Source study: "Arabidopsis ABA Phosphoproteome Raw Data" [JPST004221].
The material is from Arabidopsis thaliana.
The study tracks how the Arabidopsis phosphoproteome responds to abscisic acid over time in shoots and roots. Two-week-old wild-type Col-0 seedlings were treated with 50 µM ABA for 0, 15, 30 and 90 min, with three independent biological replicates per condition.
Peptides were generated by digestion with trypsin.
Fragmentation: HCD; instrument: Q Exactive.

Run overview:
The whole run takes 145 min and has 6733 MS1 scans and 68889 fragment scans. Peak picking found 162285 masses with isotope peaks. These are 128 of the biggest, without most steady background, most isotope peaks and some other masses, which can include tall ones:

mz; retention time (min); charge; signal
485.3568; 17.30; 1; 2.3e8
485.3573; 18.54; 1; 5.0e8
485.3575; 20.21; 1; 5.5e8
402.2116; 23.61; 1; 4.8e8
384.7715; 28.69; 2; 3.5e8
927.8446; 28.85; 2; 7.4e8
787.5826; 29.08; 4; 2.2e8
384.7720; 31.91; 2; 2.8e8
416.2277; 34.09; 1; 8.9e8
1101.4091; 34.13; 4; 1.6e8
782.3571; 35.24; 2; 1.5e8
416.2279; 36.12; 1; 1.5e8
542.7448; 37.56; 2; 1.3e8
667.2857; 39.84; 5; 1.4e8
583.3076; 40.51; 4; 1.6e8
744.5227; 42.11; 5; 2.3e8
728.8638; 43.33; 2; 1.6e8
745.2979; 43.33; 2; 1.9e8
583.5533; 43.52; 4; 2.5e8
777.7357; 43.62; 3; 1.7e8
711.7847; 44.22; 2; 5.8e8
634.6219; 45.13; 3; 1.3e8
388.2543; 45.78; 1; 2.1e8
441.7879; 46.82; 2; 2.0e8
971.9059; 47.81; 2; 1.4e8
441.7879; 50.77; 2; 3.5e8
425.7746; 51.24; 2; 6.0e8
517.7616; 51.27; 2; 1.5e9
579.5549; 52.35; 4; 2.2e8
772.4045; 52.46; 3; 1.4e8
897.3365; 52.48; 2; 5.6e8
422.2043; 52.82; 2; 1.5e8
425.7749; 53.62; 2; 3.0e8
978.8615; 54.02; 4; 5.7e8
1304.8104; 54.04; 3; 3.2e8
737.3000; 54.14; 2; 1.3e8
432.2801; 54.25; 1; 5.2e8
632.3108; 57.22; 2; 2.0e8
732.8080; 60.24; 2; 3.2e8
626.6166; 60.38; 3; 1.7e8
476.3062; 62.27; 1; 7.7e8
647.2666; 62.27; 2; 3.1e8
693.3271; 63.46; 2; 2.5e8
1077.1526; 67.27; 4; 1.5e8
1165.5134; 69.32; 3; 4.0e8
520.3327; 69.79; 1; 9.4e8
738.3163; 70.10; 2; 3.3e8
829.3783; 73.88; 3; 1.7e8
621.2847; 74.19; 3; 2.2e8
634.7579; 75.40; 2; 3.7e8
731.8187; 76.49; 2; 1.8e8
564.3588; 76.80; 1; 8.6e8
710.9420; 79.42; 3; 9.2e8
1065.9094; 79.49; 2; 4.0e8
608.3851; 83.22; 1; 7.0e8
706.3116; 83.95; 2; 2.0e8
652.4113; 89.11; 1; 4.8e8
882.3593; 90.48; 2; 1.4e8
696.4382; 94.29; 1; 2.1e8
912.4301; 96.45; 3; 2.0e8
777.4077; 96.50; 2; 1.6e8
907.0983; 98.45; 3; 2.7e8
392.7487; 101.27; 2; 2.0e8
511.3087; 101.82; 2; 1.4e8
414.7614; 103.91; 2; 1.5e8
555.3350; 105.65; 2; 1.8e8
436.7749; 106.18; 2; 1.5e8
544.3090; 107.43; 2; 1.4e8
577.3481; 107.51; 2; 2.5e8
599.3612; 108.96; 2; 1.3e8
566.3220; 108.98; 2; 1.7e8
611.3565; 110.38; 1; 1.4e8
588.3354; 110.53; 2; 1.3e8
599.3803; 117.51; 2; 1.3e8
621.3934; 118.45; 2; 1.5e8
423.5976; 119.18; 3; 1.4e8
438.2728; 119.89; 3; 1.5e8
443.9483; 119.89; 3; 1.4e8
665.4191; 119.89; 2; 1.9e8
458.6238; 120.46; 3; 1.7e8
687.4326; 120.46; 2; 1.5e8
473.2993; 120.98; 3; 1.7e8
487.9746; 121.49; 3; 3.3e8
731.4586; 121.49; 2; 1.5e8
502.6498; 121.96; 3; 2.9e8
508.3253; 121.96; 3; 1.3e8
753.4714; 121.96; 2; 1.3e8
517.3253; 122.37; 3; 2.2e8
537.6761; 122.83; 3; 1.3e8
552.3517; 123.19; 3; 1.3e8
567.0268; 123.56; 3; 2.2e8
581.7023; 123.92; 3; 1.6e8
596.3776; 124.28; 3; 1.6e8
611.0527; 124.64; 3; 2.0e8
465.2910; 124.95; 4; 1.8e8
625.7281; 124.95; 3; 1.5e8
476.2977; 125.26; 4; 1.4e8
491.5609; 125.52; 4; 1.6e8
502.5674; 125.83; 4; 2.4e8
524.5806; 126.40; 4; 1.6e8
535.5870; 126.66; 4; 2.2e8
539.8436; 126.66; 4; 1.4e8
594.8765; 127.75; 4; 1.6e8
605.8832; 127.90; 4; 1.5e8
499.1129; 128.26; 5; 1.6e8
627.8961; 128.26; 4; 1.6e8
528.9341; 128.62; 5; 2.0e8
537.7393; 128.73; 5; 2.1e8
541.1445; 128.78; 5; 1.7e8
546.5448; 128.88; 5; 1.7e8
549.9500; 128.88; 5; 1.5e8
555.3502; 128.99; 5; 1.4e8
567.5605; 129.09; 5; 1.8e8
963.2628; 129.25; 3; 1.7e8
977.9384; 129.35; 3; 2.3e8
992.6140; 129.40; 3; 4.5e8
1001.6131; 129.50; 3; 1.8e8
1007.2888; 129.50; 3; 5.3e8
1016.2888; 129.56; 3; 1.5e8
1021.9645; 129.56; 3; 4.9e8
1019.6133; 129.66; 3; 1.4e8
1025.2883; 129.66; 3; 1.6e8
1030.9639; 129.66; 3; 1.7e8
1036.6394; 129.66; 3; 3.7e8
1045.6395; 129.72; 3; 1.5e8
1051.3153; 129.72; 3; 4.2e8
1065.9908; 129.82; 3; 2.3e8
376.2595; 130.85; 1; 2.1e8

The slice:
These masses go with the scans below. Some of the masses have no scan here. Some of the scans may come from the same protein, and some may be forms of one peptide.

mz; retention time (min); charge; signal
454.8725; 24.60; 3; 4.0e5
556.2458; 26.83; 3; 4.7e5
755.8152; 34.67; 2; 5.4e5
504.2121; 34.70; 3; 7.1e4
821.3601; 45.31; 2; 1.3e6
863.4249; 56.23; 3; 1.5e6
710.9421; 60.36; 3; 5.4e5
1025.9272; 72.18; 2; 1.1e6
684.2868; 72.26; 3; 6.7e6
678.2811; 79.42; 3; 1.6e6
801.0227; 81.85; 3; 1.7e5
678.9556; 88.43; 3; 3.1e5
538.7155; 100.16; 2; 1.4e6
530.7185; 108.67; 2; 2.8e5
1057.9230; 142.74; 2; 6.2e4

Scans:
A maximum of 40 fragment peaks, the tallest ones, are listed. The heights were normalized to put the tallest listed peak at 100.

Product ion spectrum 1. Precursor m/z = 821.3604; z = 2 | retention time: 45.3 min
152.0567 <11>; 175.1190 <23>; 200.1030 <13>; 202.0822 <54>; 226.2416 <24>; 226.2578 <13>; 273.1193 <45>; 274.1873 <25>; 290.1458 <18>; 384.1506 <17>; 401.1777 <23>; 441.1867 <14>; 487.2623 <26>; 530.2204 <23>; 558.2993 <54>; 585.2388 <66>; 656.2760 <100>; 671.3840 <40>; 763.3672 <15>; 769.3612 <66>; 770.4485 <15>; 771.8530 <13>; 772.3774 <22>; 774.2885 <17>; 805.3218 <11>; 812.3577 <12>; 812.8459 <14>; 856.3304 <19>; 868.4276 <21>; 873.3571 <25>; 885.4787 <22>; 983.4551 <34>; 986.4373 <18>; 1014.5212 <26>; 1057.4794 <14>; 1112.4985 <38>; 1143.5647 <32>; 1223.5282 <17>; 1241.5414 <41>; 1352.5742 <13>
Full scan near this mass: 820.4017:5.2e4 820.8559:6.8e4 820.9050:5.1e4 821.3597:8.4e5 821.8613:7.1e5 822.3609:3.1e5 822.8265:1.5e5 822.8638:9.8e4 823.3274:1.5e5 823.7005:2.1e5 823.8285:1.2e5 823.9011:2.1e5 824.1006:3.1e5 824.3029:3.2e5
Annotated peaks:
  175.1190 y1 +R
  274.1873 y2 +V
  441.1867 y3 +S[+79.9663]
  585.2388 y5 +GS
  656.2760 y6 +A
  769.3612 y7 +I
  868.4276 y8 +V
  983.4551 y9 +D
  1112.4985 y10 +E
  1241.5414 y11 +E
  202.0822 b2 +SN
  273.1193 b3 +A
  401.1777 b4 +Q
  530.2204 b5 +E
  774.2885 b7 +ED
  873.3571 b8 +V
  986.4373 b9 +I
  1057.4794 b10 +A
  487.2623 y5-H3PO4
  558.2993 y6-H3PO4
  671.3840 y7-H3PO4
  770.4485 y8-H3PO4
  885.4787 y9-H3PO4
  1014.5212 y10-H3PO4
  1143.5647 y11-H3PO4
  1223.5282 y11-H2O
  1352.5742 y12-NH3
  384.1506 b4-NH3
  856.3304 b8-NH3
  772.3774 precursor-H3PO4²⁺
  812.3577 precursor-H2O²⁺
  812.8459 precursor-NH3²⁺
  200.1030 internal AQ
Top hit: SNAQEEDVIAGSS[+79.9663]VR [90%] / SNAQEEDVIAGS[+79.9663]SVR [10%]

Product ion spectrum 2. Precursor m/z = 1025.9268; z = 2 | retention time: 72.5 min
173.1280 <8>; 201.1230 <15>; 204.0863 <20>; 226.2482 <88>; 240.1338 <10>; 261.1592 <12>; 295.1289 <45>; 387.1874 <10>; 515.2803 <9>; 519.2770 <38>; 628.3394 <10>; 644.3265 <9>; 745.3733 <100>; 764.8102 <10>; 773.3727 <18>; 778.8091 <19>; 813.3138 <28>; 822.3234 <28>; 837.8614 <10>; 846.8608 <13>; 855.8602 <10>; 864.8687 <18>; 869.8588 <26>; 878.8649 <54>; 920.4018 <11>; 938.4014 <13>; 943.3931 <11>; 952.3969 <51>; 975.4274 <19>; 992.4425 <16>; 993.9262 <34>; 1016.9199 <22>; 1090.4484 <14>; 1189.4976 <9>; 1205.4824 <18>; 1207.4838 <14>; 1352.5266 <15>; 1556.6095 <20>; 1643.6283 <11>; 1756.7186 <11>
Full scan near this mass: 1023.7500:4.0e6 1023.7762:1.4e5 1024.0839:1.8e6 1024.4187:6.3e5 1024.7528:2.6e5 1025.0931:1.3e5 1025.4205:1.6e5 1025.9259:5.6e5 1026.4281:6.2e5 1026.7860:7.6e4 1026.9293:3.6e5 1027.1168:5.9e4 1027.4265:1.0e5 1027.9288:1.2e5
Annotated peaks:
  295.1289 y2 +FE
  387.1874 b3 +KEE
  515.2803 b4 +K
  644.3265 b5 +E
  773.3727 b6 +E
  975.4274 b8 +SD
  1090.4484 b9 +D
  1205.4824 b10 +D
  1352.5266 b11 +M[+15.9949]
  1556.6095 b13 +GF
  778.8091 b13²⁺
  1643.6283 b14 +S
  822.3234 b14²⁺
  1756.7186 b15 +L
  878.8649 b15²⁺
  952.3969 b16²⁺ +F
  943.3931 y8-H2O
  240.1338 b2-H2O
  813.3138 b14-H2O²⁺
  869.8588 b15-H2O²⁺
  745.3733 a6
  993.9262 precursor-CH4SO²⁺
  1016.9199 precursor-H2O²⁺
  173.1280 internal SL-CO
  201.1230 internal SL
  261.1592 internal LF
Top hit: KEEKEESDDDM[+15.9949]GFSLFE [99%]

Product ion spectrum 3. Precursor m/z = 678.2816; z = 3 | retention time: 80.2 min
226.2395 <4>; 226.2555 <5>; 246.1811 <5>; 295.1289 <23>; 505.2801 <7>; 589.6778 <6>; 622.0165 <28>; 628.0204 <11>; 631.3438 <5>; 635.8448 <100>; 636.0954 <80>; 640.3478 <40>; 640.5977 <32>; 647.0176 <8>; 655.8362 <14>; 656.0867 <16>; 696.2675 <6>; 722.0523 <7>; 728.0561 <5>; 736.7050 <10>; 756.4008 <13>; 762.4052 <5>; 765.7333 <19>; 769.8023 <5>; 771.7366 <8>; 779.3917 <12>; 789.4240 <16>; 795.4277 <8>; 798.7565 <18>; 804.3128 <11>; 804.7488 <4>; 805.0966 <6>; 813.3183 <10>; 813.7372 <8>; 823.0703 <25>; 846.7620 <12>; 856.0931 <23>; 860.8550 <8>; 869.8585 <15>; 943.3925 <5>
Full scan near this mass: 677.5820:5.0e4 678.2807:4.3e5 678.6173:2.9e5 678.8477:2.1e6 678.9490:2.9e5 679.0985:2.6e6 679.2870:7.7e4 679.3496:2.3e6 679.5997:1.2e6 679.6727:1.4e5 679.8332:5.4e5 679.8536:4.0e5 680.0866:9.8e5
Annotated peaks:
  295.1289 y2 +FE
  696.2675 b12²⁺
  769.8023 b13²⁺ +F
  813.3183 b14²⁺ +S
  869.8585 b15²⁺ +L
  943.3925 b16²⁺ +F
  804.3128 b14-H2O²⁺
  860.8550 b15-H2O²⁺
Top hit: KEEKEES[-18.0106]DDDM[+15.9949]GFSLFE [15%] / KEEKEESD[-18.0106]DDM[+15.9949]GFSLFE [5%] / KEEKEESDD[-18.0106]DM[+15.9949]GFSLFE [5%]

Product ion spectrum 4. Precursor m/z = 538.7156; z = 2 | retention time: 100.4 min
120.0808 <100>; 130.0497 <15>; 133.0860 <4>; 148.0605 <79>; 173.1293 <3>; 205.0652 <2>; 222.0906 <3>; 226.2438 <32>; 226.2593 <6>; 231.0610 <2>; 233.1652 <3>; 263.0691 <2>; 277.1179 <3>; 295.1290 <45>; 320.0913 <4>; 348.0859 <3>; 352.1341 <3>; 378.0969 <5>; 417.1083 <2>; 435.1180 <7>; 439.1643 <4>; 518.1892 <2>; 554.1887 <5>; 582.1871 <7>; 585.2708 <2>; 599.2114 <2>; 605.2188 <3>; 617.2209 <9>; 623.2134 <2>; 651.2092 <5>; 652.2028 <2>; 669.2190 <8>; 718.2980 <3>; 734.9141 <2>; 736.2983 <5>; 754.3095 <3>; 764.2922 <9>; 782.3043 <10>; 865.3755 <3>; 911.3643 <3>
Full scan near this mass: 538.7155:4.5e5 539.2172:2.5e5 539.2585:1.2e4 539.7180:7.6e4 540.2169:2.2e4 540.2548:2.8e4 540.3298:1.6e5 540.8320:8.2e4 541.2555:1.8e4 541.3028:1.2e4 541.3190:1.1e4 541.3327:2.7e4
Relative to scan 2, the neutral mass is about 974.42 Da lighter. Shared peaks include that scan's y2. Shifted by that mass: scan 2's b10 to 231.0610 (b2 here), b11 to 378.0969 (b3 here), b13 to 582.1871 (b5 here), b14 to 669.2190 (b6 here), b15 to 782.3043 (b7 here).
Annotated peaks:
  148.0605 y1 +E
  295.1290 y2 +F
  231.0610 b2 +DD
  378.0969 b3 +M[+15.9949]
  435.1180 b4 +G
  582.1871 b5 +F
  669.2190 b6 +S
  782.3043 b7 +L
  130.0497 y1-H2O
  277.1179 y2-H2O
  417.1083 b4-H2O
  518.1892 b5-CH4SO
  605.2188 b6-CH4SO
  651.2092 b6-H2O
  764.2922 b7-H2O
  865.3755 b8-CH4SO
  911.3643 b8-H2O
  554.1887 a5
  754.3095 a7
  205.0652 internal M[+15.9949]G
  263.0691 internal DM[+15.9949]
  320.0913 internal DM[+15.9949]G
  352.1341 internal M[+15.9949]GF
  439.1643 internal M[+15.9949]GFS
  120.0808 imm F
Top hit: DDM[+15.9949]GFSLFE [99%]

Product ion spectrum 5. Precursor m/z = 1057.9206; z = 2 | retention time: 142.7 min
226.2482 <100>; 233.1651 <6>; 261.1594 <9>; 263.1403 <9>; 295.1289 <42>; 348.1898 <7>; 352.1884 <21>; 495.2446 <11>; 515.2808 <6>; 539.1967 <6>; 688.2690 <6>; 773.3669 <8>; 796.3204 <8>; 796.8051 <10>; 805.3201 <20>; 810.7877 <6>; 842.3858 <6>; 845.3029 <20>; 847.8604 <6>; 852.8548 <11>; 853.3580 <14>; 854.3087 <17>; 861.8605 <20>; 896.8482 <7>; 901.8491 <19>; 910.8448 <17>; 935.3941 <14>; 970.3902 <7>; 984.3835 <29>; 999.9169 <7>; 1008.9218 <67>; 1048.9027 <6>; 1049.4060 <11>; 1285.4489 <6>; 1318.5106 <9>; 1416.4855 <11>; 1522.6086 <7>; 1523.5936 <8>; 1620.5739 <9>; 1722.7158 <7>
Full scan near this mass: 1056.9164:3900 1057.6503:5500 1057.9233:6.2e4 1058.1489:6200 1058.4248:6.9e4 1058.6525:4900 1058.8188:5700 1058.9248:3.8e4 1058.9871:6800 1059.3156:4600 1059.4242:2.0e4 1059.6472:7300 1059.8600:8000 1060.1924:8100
Against scan 2, the neutral mass is about 63.99 Da heavier. Recurring here: scan 2's b4, b6 and y2. Moved by the same mass, divided by the ion's charge: scan 2's b11 to 1416.4855, b13 to 1620.5739, b13²⁺ to 810.7877, b14²⁺ to 854.3087, b15²⁺ to 910.8448.
Annotated peaks:
  295.1289 y2 +FE
  495.2446 y4 +SL
  515.2808 b4
  773.3669 b6 +EE
  1285.4489 b10
  1416.4855 b11 +M
  1620.5739 b13 +GF
  810.7877 b13²⁺
  854.3087 b14²⁺ +S
  910.8448 b15²⁺ +L
  984.3835 b16²⁺ +F
  842.3858 b7-H3PO4
  1318.5106 b11-H3PO4
  688.2690 b12-H3PO4²⁺
  1522.6086 b13-H3PO4
  805.3201 b14-H3PO4²⁺
  845.3029 b14-H2O²⁺
  1722.7158 b15-H3PO4
  861.8605 b15-H3PO4²⁺
  901.8491 b15-H2O²⁺
  935.3941 b16-H3PO4²⁺
  1008.9218 precursor-H3PO4²⁺
  1048.9027 precursor-H2O²⁺
  1049.4060 precursor-NH3²⁺
  233.1651 internal LF-CO
  261.1594 internal LF
  348.1898 internal FSL
Top hit: KEEKEES[+79.9663]DDDMGFSLFE [90%]

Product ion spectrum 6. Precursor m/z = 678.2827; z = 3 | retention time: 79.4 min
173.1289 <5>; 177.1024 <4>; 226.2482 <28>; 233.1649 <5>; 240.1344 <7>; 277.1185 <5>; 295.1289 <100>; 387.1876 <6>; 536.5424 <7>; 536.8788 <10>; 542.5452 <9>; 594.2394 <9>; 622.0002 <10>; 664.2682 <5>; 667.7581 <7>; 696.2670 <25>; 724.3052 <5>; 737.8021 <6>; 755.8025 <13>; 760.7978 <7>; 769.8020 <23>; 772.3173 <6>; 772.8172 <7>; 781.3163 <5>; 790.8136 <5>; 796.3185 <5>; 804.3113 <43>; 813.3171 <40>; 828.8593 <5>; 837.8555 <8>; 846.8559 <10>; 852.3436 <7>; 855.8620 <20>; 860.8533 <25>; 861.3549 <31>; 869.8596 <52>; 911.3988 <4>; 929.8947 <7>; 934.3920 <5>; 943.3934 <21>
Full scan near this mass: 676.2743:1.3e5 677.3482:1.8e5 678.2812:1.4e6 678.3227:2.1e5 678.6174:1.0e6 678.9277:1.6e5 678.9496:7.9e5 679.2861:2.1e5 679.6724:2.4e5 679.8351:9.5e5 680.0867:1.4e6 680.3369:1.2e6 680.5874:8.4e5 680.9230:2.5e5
Annotated peaks:
  295.1289 y2 +FE
  387.1876 b3 +KEE
  594.2394 b10²⁺
  667.7581 b11²⁺ +M[+15.9949]
  696.2670 b12²⁺ +G
  769.8020 b13²⁺ +F
  813.3171 b14²⁺ +S
  869.8596 b15²⁺ +L
  943.3934 b16²⁺ +F
  277.1185 y2-H2O
  240.1344 b2-H2O
  760.7978 b13-H2O²⁺
  804.3113 b14-H2O²⁺
  860.8533 b15-H2O²⁺
  934.3920 b16-H2O²⁺
  861.3549 b15-H2O²⁺ isotope
Top hit: KEEKEES[-18.0106]DDDM[+15.9949]GFSLFE [35%] / KEEKEESD[-18.0106]DDM[+15.9949]GFSLFE [15%] / KEEKEESDD[-18.0106]DM[+15.9949]GFSLFE [15%] / KEEKE[-18.0106]ESDDDM[+15.9949]GFSLFE [5%]

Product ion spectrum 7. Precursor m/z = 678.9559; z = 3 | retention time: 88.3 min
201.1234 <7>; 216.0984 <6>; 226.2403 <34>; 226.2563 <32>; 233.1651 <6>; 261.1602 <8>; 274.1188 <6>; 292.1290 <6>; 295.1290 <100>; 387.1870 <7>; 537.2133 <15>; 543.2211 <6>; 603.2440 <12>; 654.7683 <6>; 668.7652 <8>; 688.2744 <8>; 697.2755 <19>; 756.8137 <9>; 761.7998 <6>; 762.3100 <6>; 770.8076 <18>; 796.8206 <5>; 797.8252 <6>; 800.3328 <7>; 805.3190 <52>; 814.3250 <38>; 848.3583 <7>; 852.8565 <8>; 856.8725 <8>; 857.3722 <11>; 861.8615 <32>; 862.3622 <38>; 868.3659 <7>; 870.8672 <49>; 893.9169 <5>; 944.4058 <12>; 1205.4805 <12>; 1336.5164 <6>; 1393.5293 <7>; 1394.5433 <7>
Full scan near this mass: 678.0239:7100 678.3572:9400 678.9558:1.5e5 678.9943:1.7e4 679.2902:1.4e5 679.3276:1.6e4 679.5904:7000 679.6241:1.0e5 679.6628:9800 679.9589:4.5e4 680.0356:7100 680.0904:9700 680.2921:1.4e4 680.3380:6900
Compared with scan 2, the neutral mass is about 15.99 Da lighter. The peaks in common include scan 2's b3, b10 and y2. Moved by the same mass, divided by the ion's charge: that scan's b11 to 1336.5164, b13²⁺ to 770.8076, b14²⁺ to 814.3250, b15²⁺ to 870.8672, b16²⁺ to 944.4058.
Annotated peaks:
  295.1290 y2 +FE
  387.1870 b3 +KEE
  1205.4805 b10
  603.2440 b10²⁺
  1336.5164 b11 +M
  668.7652 b11²⁺
  697.2755 b12²⁺ +G
  770.8076 b13²⁺ +F
  814.3250 b14²⁺ +S
  870.8672 b15²⁺ +L
  944.4058 b16²⁺ +F
  537.2133 b9-NH3²⁺
  688.2744 b12-H2O²⁺
  761.7998 b13-H2O²⁺
  805.3190 b14-H2O²⁺
  861.8615 b15-H2O²⁺
  862.3622 b15-NH3²⁺
  201.1234 internal SL
  233.1651 internal LF-CO
  261.1602 internal LF
  274.1188 internal GFS-H2O
  292.1290 internal GFS
Top hit: KEEKEESDDDMGFSLFE [99%]

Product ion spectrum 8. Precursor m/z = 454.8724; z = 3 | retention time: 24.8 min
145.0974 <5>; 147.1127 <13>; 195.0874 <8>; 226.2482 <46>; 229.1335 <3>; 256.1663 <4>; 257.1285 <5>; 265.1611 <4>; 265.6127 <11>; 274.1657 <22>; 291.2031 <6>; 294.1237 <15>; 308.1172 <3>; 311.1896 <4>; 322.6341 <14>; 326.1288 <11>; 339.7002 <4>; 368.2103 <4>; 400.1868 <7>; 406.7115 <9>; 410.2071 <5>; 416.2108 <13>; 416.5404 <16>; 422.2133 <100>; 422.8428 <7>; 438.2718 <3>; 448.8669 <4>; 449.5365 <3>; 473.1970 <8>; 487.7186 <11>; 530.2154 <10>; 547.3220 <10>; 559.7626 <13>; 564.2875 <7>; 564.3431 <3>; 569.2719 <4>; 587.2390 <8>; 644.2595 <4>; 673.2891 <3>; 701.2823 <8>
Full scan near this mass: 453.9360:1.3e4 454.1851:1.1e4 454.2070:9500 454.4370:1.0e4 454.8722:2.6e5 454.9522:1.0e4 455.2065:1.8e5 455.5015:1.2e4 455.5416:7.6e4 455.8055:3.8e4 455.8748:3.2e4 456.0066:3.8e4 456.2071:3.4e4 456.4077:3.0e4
Annotated peaks:
  147.1127 y1 +K
  530.2154 b5
  587.2390 b6 +G
  701.2823 b7 +N
  448.8669 precursor-H2O³⁺
Top hit: IGDEDGNVDETAK [90%]

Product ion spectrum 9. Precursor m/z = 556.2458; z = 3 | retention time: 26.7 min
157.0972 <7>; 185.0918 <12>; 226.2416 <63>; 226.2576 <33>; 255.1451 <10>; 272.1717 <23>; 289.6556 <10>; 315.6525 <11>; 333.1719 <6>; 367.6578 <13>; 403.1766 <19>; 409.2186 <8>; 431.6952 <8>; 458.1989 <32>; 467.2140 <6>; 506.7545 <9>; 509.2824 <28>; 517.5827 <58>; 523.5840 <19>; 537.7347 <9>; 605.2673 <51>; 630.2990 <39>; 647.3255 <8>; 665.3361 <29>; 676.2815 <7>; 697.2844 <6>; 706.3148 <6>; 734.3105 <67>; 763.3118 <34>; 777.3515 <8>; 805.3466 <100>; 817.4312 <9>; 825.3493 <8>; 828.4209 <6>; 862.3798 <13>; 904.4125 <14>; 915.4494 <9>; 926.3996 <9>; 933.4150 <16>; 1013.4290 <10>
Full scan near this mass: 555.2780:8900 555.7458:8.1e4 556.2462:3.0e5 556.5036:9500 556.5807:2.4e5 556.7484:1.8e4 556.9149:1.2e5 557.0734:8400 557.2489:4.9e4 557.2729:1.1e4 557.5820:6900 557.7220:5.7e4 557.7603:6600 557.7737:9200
Annotated peaks:
  509.2824 y4
  255.1451 y4²⁺
  676.2815 y5 +S[+79.9663]
  763.3118 y6 +S
  862.3798 y7 +V
  431.6952 y7²⁺
  933.4150 y8 +A
  467.2140 y8²⁺
  458.1989 b4
  605.2673 b5 +F
  734.3105 b6 +E
  367.6578 b6²⁺
  805.3466 b7 +A
  403.1766 b7²⁺
  904.4125 b8 +V
  289.6556 y5-H3PO4²⁺
  665.3361 y6-H3PO4
  333.1719 y6-H3PO4²⁺
  706.3148 a6
  777.3515 a7
  523.5840 precursor-H3PO4³⁺
Top hit: RDGEFEAVSS[+79.9663]PHQK [99%]

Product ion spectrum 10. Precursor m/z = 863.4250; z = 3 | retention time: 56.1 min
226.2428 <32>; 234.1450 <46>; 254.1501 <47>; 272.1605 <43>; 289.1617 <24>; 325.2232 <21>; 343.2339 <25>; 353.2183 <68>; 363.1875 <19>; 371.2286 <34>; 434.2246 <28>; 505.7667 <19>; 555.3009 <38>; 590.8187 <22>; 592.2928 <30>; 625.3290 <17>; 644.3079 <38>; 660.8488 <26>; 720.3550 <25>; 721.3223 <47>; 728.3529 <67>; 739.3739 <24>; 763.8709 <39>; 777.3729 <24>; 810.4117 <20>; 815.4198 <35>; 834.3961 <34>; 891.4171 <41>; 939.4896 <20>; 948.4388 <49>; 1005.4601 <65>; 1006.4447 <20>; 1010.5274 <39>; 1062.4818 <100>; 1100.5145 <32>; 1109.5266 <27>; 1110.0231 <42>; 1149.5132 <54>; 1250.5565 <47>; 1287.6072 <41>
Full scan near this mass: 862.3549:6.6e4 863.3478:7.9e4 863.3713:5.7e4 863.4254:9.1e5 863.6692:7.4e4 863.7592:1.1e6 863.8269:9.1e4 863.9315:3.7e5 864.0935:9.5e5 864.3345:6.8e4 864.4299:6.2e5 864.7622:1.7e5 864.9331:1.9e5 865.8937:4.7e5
Annotated peaks:
  234.1450 y2 +SK
  363.1875 y3 +E
  434.2246 y4 +A
  592.2928 y6 +SA
  720.3550 y8 +GA
  777.3729 y9 +G
  834.3961 y10 +G
  891.4171 y11 +G
  948.4388 y12 +G
  1005.4601 y13 +G
  1062.4818 y14 +G
  1149.5132 y15 +S
  1250.5565 y16 +T
  1109.5266 y29²⁺
  272.1605 b3 +LAS
  371.2286 b4 +V
  939.4896 b12
  1010.5274 b13 +A
  1100.5145 y29-H2O²⁺
  254.1501 b3-H2O
  353.2183 b4-H2O
  343.2339 a4
  1110.0231 y29²⁺ isotope
Top hit: LASVPSGGGGGVAVASATSGGGGGGGASAAESK [99%]

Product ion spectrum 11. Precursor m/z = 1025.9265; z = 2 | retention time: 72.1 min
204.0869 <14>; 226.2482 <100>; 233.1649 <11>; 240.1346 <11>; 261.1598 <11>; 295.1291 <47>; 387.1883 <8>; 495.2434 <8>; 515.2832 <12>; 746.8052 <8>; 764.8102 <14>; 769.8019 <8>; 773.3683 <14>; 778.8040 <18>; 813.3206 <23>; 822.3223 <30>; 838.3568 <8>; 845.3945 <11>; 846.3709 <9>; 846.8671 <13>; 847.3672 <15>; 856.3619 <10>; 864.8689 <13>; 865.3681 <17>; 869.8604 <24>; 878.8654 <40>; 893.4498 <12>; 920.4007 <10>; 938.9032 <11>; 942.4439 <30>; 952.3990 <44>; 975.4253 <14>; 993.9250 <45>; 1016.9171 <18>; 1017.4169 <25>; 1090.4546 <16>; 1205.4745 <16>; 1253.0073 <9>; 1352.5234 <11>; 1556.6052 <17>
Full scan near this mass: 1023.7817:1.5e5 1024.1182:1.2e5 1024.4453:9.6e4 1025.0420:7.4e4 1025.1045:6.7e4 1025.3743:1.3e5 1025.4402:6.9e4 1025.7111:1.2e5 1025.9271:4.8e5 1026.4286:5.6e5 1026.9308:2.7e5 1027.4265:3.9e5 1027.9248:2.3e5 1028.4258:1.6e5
Same precursor as scan 2 and at about the same time. Shared peaks include that scan's b10, b11, b13, b13²⁺, b14²⁺, b15²⁺, b16²⁺ and y2.
Annotated peaks:
  295.1291 y2 +FE
  495.2434 y4 +SL
  846.3709 y7 +M[+15.9949]GF
  387.1883 b3 +KEE
  515.2832 b4 +K
  773.3683 b6 +EE
  975.4253 b8 +SD
  1090.4546 b9 +D
  1205.4745 b10 +D
  1352.5234 b11 +M[+15.9949]
  1556.6052 b13 +GF
  778.8040 b13²⁺
  822.3223 b14²⁺ +S
  878.8654 b15²⁺ +L
  952.3990 b16²⁺ +F
  240.1346 b2-H2O
  769.8019 b13-H2O²⁺
  813.3206 b14-H2O²⁺
  869.8604 b15-H2O²⁺
  993.9250 precursor-CH4SO²⁺
  1016.9171 precursor-H2O²⁺
  1017.4169 precursor-NH3²⁺
  233.1649 internal LF-CO
  261.1598 internal LF
Top hit: KEEKEESDDDM[+15.9949]GFSLFE [99%]

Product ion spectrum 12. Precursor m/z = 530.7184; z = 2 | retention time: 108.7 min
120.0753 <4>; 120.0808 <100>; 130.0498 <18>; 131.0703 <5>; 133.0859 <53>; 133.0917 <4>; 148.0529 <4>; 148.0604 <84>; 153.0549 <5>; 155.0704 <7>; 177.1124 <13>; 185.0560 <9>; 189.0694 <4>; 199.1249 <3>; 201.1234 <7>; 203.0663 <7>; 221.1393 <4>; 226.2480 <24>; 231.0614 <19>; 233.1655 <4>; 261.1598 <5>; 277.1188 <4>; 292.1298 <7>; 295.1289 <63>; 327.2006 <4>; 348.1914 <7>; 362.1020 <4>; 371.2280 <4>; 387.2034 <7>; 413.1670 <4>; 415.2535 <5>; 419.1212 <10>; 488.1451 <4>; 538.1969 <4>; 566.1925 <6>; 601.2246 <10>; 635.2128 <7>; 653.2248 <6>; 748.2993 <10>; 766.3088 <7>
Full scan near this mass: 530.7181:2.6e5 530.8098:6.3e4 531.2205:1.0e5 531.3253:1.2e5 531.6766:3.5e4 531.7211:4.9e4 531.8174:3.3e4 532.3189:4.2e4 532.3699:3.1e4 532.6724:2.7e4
Against scan 4, this peptide measures about 15.99 Da lighter. Recurring here: scan 4's b2, y1 and y2. Shifted by that mass: that scan's b3 to 362.1020, b4 to 419.1212, b5 to 566.1925, b6 to 653.2248, b7 to 766.3088.
Annotated peaks:
  148.0604 y1 +E
  295.1289 y2 +F
  231.0614 b2 +DD
  362.1020 b3 +M
  419.1212 b4 +G
  566.1925 b5 +F
  653.2248 b6 +S
  766.3088 b7 +L
  130.0498 y1-H2O
  277.1188 y2-H2O
  635.2128 b6-H2O
  748.2993 b7-H2O
  203.0663 a2
  538.1969 a5
  189.0694 internal MG
  201.1234 internal SL
  233.1655 internal LF-CO
  261.1598 internal LF
  292.1298 internal GFS
  348.1914 internal FSL
  120.0808 imm F
Top hit: DDMGFSLFE [99%]

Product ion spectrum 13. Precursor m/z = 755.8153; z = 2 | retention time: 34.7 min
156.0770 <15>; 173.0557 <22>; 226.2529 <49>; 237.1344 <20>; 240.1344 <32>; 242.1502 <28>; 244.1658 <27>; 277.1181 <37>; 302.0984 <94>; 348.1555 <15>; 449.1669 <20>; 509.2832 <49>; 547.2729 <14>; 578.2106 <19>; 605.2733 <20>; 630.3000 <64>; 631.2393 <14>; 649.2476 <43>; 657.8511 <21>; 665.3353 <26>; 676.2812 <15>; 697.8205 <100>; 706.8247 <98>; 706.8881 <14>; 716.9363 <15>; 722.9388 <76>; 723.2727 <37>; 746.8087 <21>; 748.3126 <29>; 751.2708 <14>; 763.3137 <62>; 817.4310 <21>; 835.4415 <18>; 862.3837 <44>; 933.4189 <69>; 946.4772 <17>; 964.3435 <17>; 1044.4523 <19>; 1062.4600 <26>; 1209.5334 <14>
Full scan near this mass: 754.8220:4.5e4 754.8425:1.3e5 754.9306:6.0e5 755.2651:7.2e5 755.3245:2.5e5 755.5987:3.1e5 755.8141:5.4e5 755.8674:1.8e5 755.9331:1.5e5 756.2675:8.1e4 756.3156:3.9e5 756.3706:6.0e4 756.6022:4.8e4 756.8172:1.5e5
Against scan 9, the neutral mass is about 156.10 Da lighter. Shared peaks include scan 9's y4, y5, y6, y7 and y8. Shifted by that mass: that scan's b4 to 302.0984 (b3 here), b5 to 449.1669 (b4 here), b6 to 578.2106 (b5 here), b7 to 649.2476 (b6 here), b8 to 748.3126 (b7 here).
Annotated peaks:
  509.2832 y4
  676.2812 y5 +S[+79.9663]
  763.3137 y6 +S
  862.3837 y7 +V
  933.4189 y8 +A
  1062.4600 y9 +E
  1209.5334 y10 +F
  605.2733 y10²⁺
  173.0557 b2 +DG
  302.0984 b3 +E
  449.1669 b4 +F
  578.2106 b5 +E
  649.2476 b6 +A
  748.3126 b7 +V
  665.3353 y6-H3PO4
  835.4415 y8-H3PO4
  1044.4523 y9-H2O
  631.2393 b6-H2O
  706.8247 precursor-H3PO4²⁺
  746.8087 precursor-H2O²⁺
  277.1181 internal EF
  348.1555 internal FEA
Top hit: DGEFEAVSS[+79.9663]PHQK [98%]

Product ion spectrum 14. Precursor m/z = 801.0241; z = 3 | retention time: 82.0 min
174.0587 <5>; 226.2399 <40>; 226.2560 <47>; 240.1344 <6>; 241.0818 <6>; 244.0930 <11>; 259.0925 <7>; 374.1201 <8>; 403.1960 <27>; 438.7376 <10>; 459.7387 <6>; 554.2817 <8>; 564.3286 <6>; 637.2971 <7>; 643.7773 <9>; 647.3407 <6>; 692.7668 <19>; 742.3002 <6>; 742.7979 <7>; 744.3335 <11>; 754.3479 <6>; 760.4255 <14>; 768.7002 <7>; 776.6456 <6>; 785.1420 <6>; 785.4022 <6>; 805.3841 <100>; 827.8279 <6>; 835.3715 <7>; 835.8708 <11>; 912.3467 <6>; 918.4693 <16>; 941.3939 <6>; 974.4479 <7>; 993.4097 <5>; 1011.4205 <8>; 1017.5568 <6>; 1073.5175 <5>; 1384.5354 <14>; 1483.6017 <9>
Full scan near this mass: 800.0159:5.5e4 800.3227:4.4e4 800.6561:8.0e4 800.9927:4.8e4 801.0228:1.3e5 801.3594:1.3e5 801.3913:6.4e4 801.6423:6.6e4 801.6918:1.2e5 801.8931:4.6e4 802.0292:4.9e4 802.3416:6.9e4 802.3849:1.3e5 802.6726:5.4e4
Annotated peaks:
  637.2971 y5
  805.3841 y7 +PA
  403.1960 y7²⁺
  918.4693 y8 +I
  459.7387 y8²⁺
  912.3467 b8
  1011.4205 b9 +V
  1384.5354 b12 +EED
  692.7668 b12²⁺
  1483.6017 b13 +V
  742.3002 b13²⁺
  993.4097 b9-H2O
  643.7773 b12-H3PO4²⁺
  241.0818 internal EE-H2O
  259.0925 internal EE
  374.1201 internal EED
  742.7979 b13²⁺ isotope
Top hit: KVNSS[+79.9663]DNSVEEDVIPAGFEER [45%] / KVNS[+79.9663]SDNSVEEDVIPAGFEER [40%] / KVNSSDNS[+79.9663]VEEDVIPAGFEER [5%]

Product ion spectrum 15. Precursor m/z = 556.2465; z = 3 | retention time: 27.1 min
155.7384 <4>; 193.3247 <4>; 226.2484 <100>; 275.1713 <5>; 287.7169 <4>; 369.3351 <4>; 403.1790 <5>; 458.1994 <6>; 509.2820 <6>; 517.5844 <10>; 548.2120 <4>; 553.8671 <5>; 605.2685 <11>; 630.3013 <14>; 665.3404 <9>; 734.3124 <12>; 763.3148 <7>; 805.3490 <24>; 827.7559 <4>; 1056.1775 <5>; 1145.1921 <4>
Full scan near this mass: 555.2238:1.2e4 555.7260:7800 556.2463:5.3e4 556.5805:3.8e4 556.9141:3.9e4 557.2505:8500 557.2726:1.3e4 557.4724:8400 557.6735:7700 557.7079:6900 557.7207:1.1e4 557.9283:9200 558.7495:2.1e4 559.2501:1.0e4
Same precursor as scan 9 and at about the same time. Shared peaks include that scan's b4, b5, b6, b7, b7²⁺, y4 and y6.
Annotated peaks:
  275.1713 y2 +QK
  509.2820 y4 +PH
  763.3148 y6 +SS[+79.9663]
  458.1994 b4
  605.2685 b5 +F
  734.3124 b6 +E
  805.3490 b7 +A
  403.1790 b7²⁺
  665.3404 y6-H3PO4
Top hit: RDGEFEAVSS[+79.9663]PHQK [80%] / RDGEFEAVS[+79.9663]SPHQK [20%]

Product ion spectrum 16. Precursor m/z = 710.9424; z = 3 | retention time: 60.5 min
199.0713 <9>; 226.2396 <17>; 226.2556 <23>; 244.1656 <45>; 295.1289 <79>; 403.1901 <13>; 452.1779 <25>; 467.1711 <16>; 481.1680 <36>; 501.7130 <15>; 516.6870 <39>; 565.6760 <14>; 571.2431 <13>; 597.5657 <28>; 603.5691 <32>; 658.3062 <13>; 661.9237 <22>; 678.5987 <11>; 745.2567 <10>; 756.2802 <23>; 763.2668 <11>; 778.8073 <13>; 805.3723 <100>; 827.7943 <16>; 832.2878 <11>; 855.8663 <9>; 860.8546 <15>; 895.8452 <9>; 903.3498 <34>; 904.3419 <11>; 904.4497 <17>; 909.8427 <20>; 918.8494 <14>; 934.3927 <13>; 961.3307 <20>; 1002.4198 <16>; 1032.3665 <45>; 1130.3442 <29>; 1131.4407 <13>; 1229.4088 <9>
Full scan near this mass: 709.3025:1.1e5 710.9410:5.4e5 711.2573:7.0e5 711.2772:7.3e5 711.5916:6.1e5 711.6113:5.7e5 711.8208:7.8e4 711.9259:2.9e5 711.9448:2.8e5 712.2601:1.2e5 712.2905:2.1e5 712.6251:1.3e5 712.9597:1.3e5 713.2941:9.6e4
Annotated peaks:
  295.1289 y2 +FE
  778.8073 b13²⁺
  918.8494 b15²⁺ +S[+79.9663]L
  909.8427 b15-H2O²⁺
Top hit: KEEKEESDDDM[+15.9949]GFS[+79.9663]LFE [35%] / KEEKEES[+79.9663]DDDM[+15.9949]GFSLFE [20%]

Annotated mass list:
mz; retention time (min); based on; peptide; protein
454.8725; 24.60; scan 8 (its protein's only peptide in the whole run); IGDEDGNVDETAK; Uncharacterized protein (A0A384L5A7) (rests on one peptide)
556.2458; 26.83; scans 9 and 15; RDGEFEAVSS[+79.9663]PHQK; PLDALPHA4
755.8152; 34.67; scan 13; DGEFEAVSS[+79.9663]PHQK; PLDALPHA4
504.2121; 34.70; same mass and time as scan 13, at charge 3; DGEFEAVSS[+79.9663]PHQK; PLDALPHA4
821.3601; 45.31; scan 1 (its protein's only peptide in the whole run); SNAQEEDVIAGSS[+79.9663]VR (site uncertain); PAT09 (rests on one peptide)
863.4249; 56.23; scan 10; LASVPSGGGGGVAVASATSGGGGGGGASAAESK; RPP2B
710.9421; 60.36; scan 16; KEEKEESDDDM[+15.9949]GFS[+79.9663]LFE (only a guess); RPP2B (or a close relative), if the peptide is right
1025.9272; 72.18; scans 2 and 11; KEEKEESDDDM[+15.9949]GFSLFE; RPP2B (or a close relative)
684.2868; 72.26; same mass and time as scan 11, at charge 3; KEEKEESDDDM[+15.9949]GFSLFE; RPP2B (or a close relative)
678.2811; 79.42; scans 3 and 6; KEEKEES[-18.0106]DDDM[+15.9949]GFSLFE (only a guess); RPP2B (or a close relative), if the peptide is right
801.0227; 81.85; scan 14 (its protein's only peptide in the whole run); KVNSS[+79.9663]DNSVEEDVIPAGFEER (site uncertain); UGT89C1 (rests on one peptide)
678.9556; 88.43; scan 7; KEEKEESDDDMGFSLFE; RPP2B (or a close relative)
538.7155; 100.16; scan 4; DDM[+15.9949]GFSLFE; RPP2B (or a close relative)
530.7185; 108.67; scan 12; DDMGFSLFE; RPP2B (or a close relative)
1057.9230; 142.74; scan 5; KEEKEES[+79.9663]DDDMGFSLFE; RPP2B (or a close relative)

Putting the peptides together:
- Scans 2, 4, 5, 7, 10, 11 and 12: 3 peptides of Large ribosomal subunit protein P2y (RPP2B, Q9SLF7). These scans cover residues 62-94 and 99-115 of its 115 residues. 2 of the peptides could also come from a close relative. Scans 3, 6 and 16 may belong here too.
- Scans 9, 13 and 15: 2 peptides of Phospholipase D alpha 4 (PLDALPHA4, Q9C888). These scans cover residues 585-598 of its 762 residues.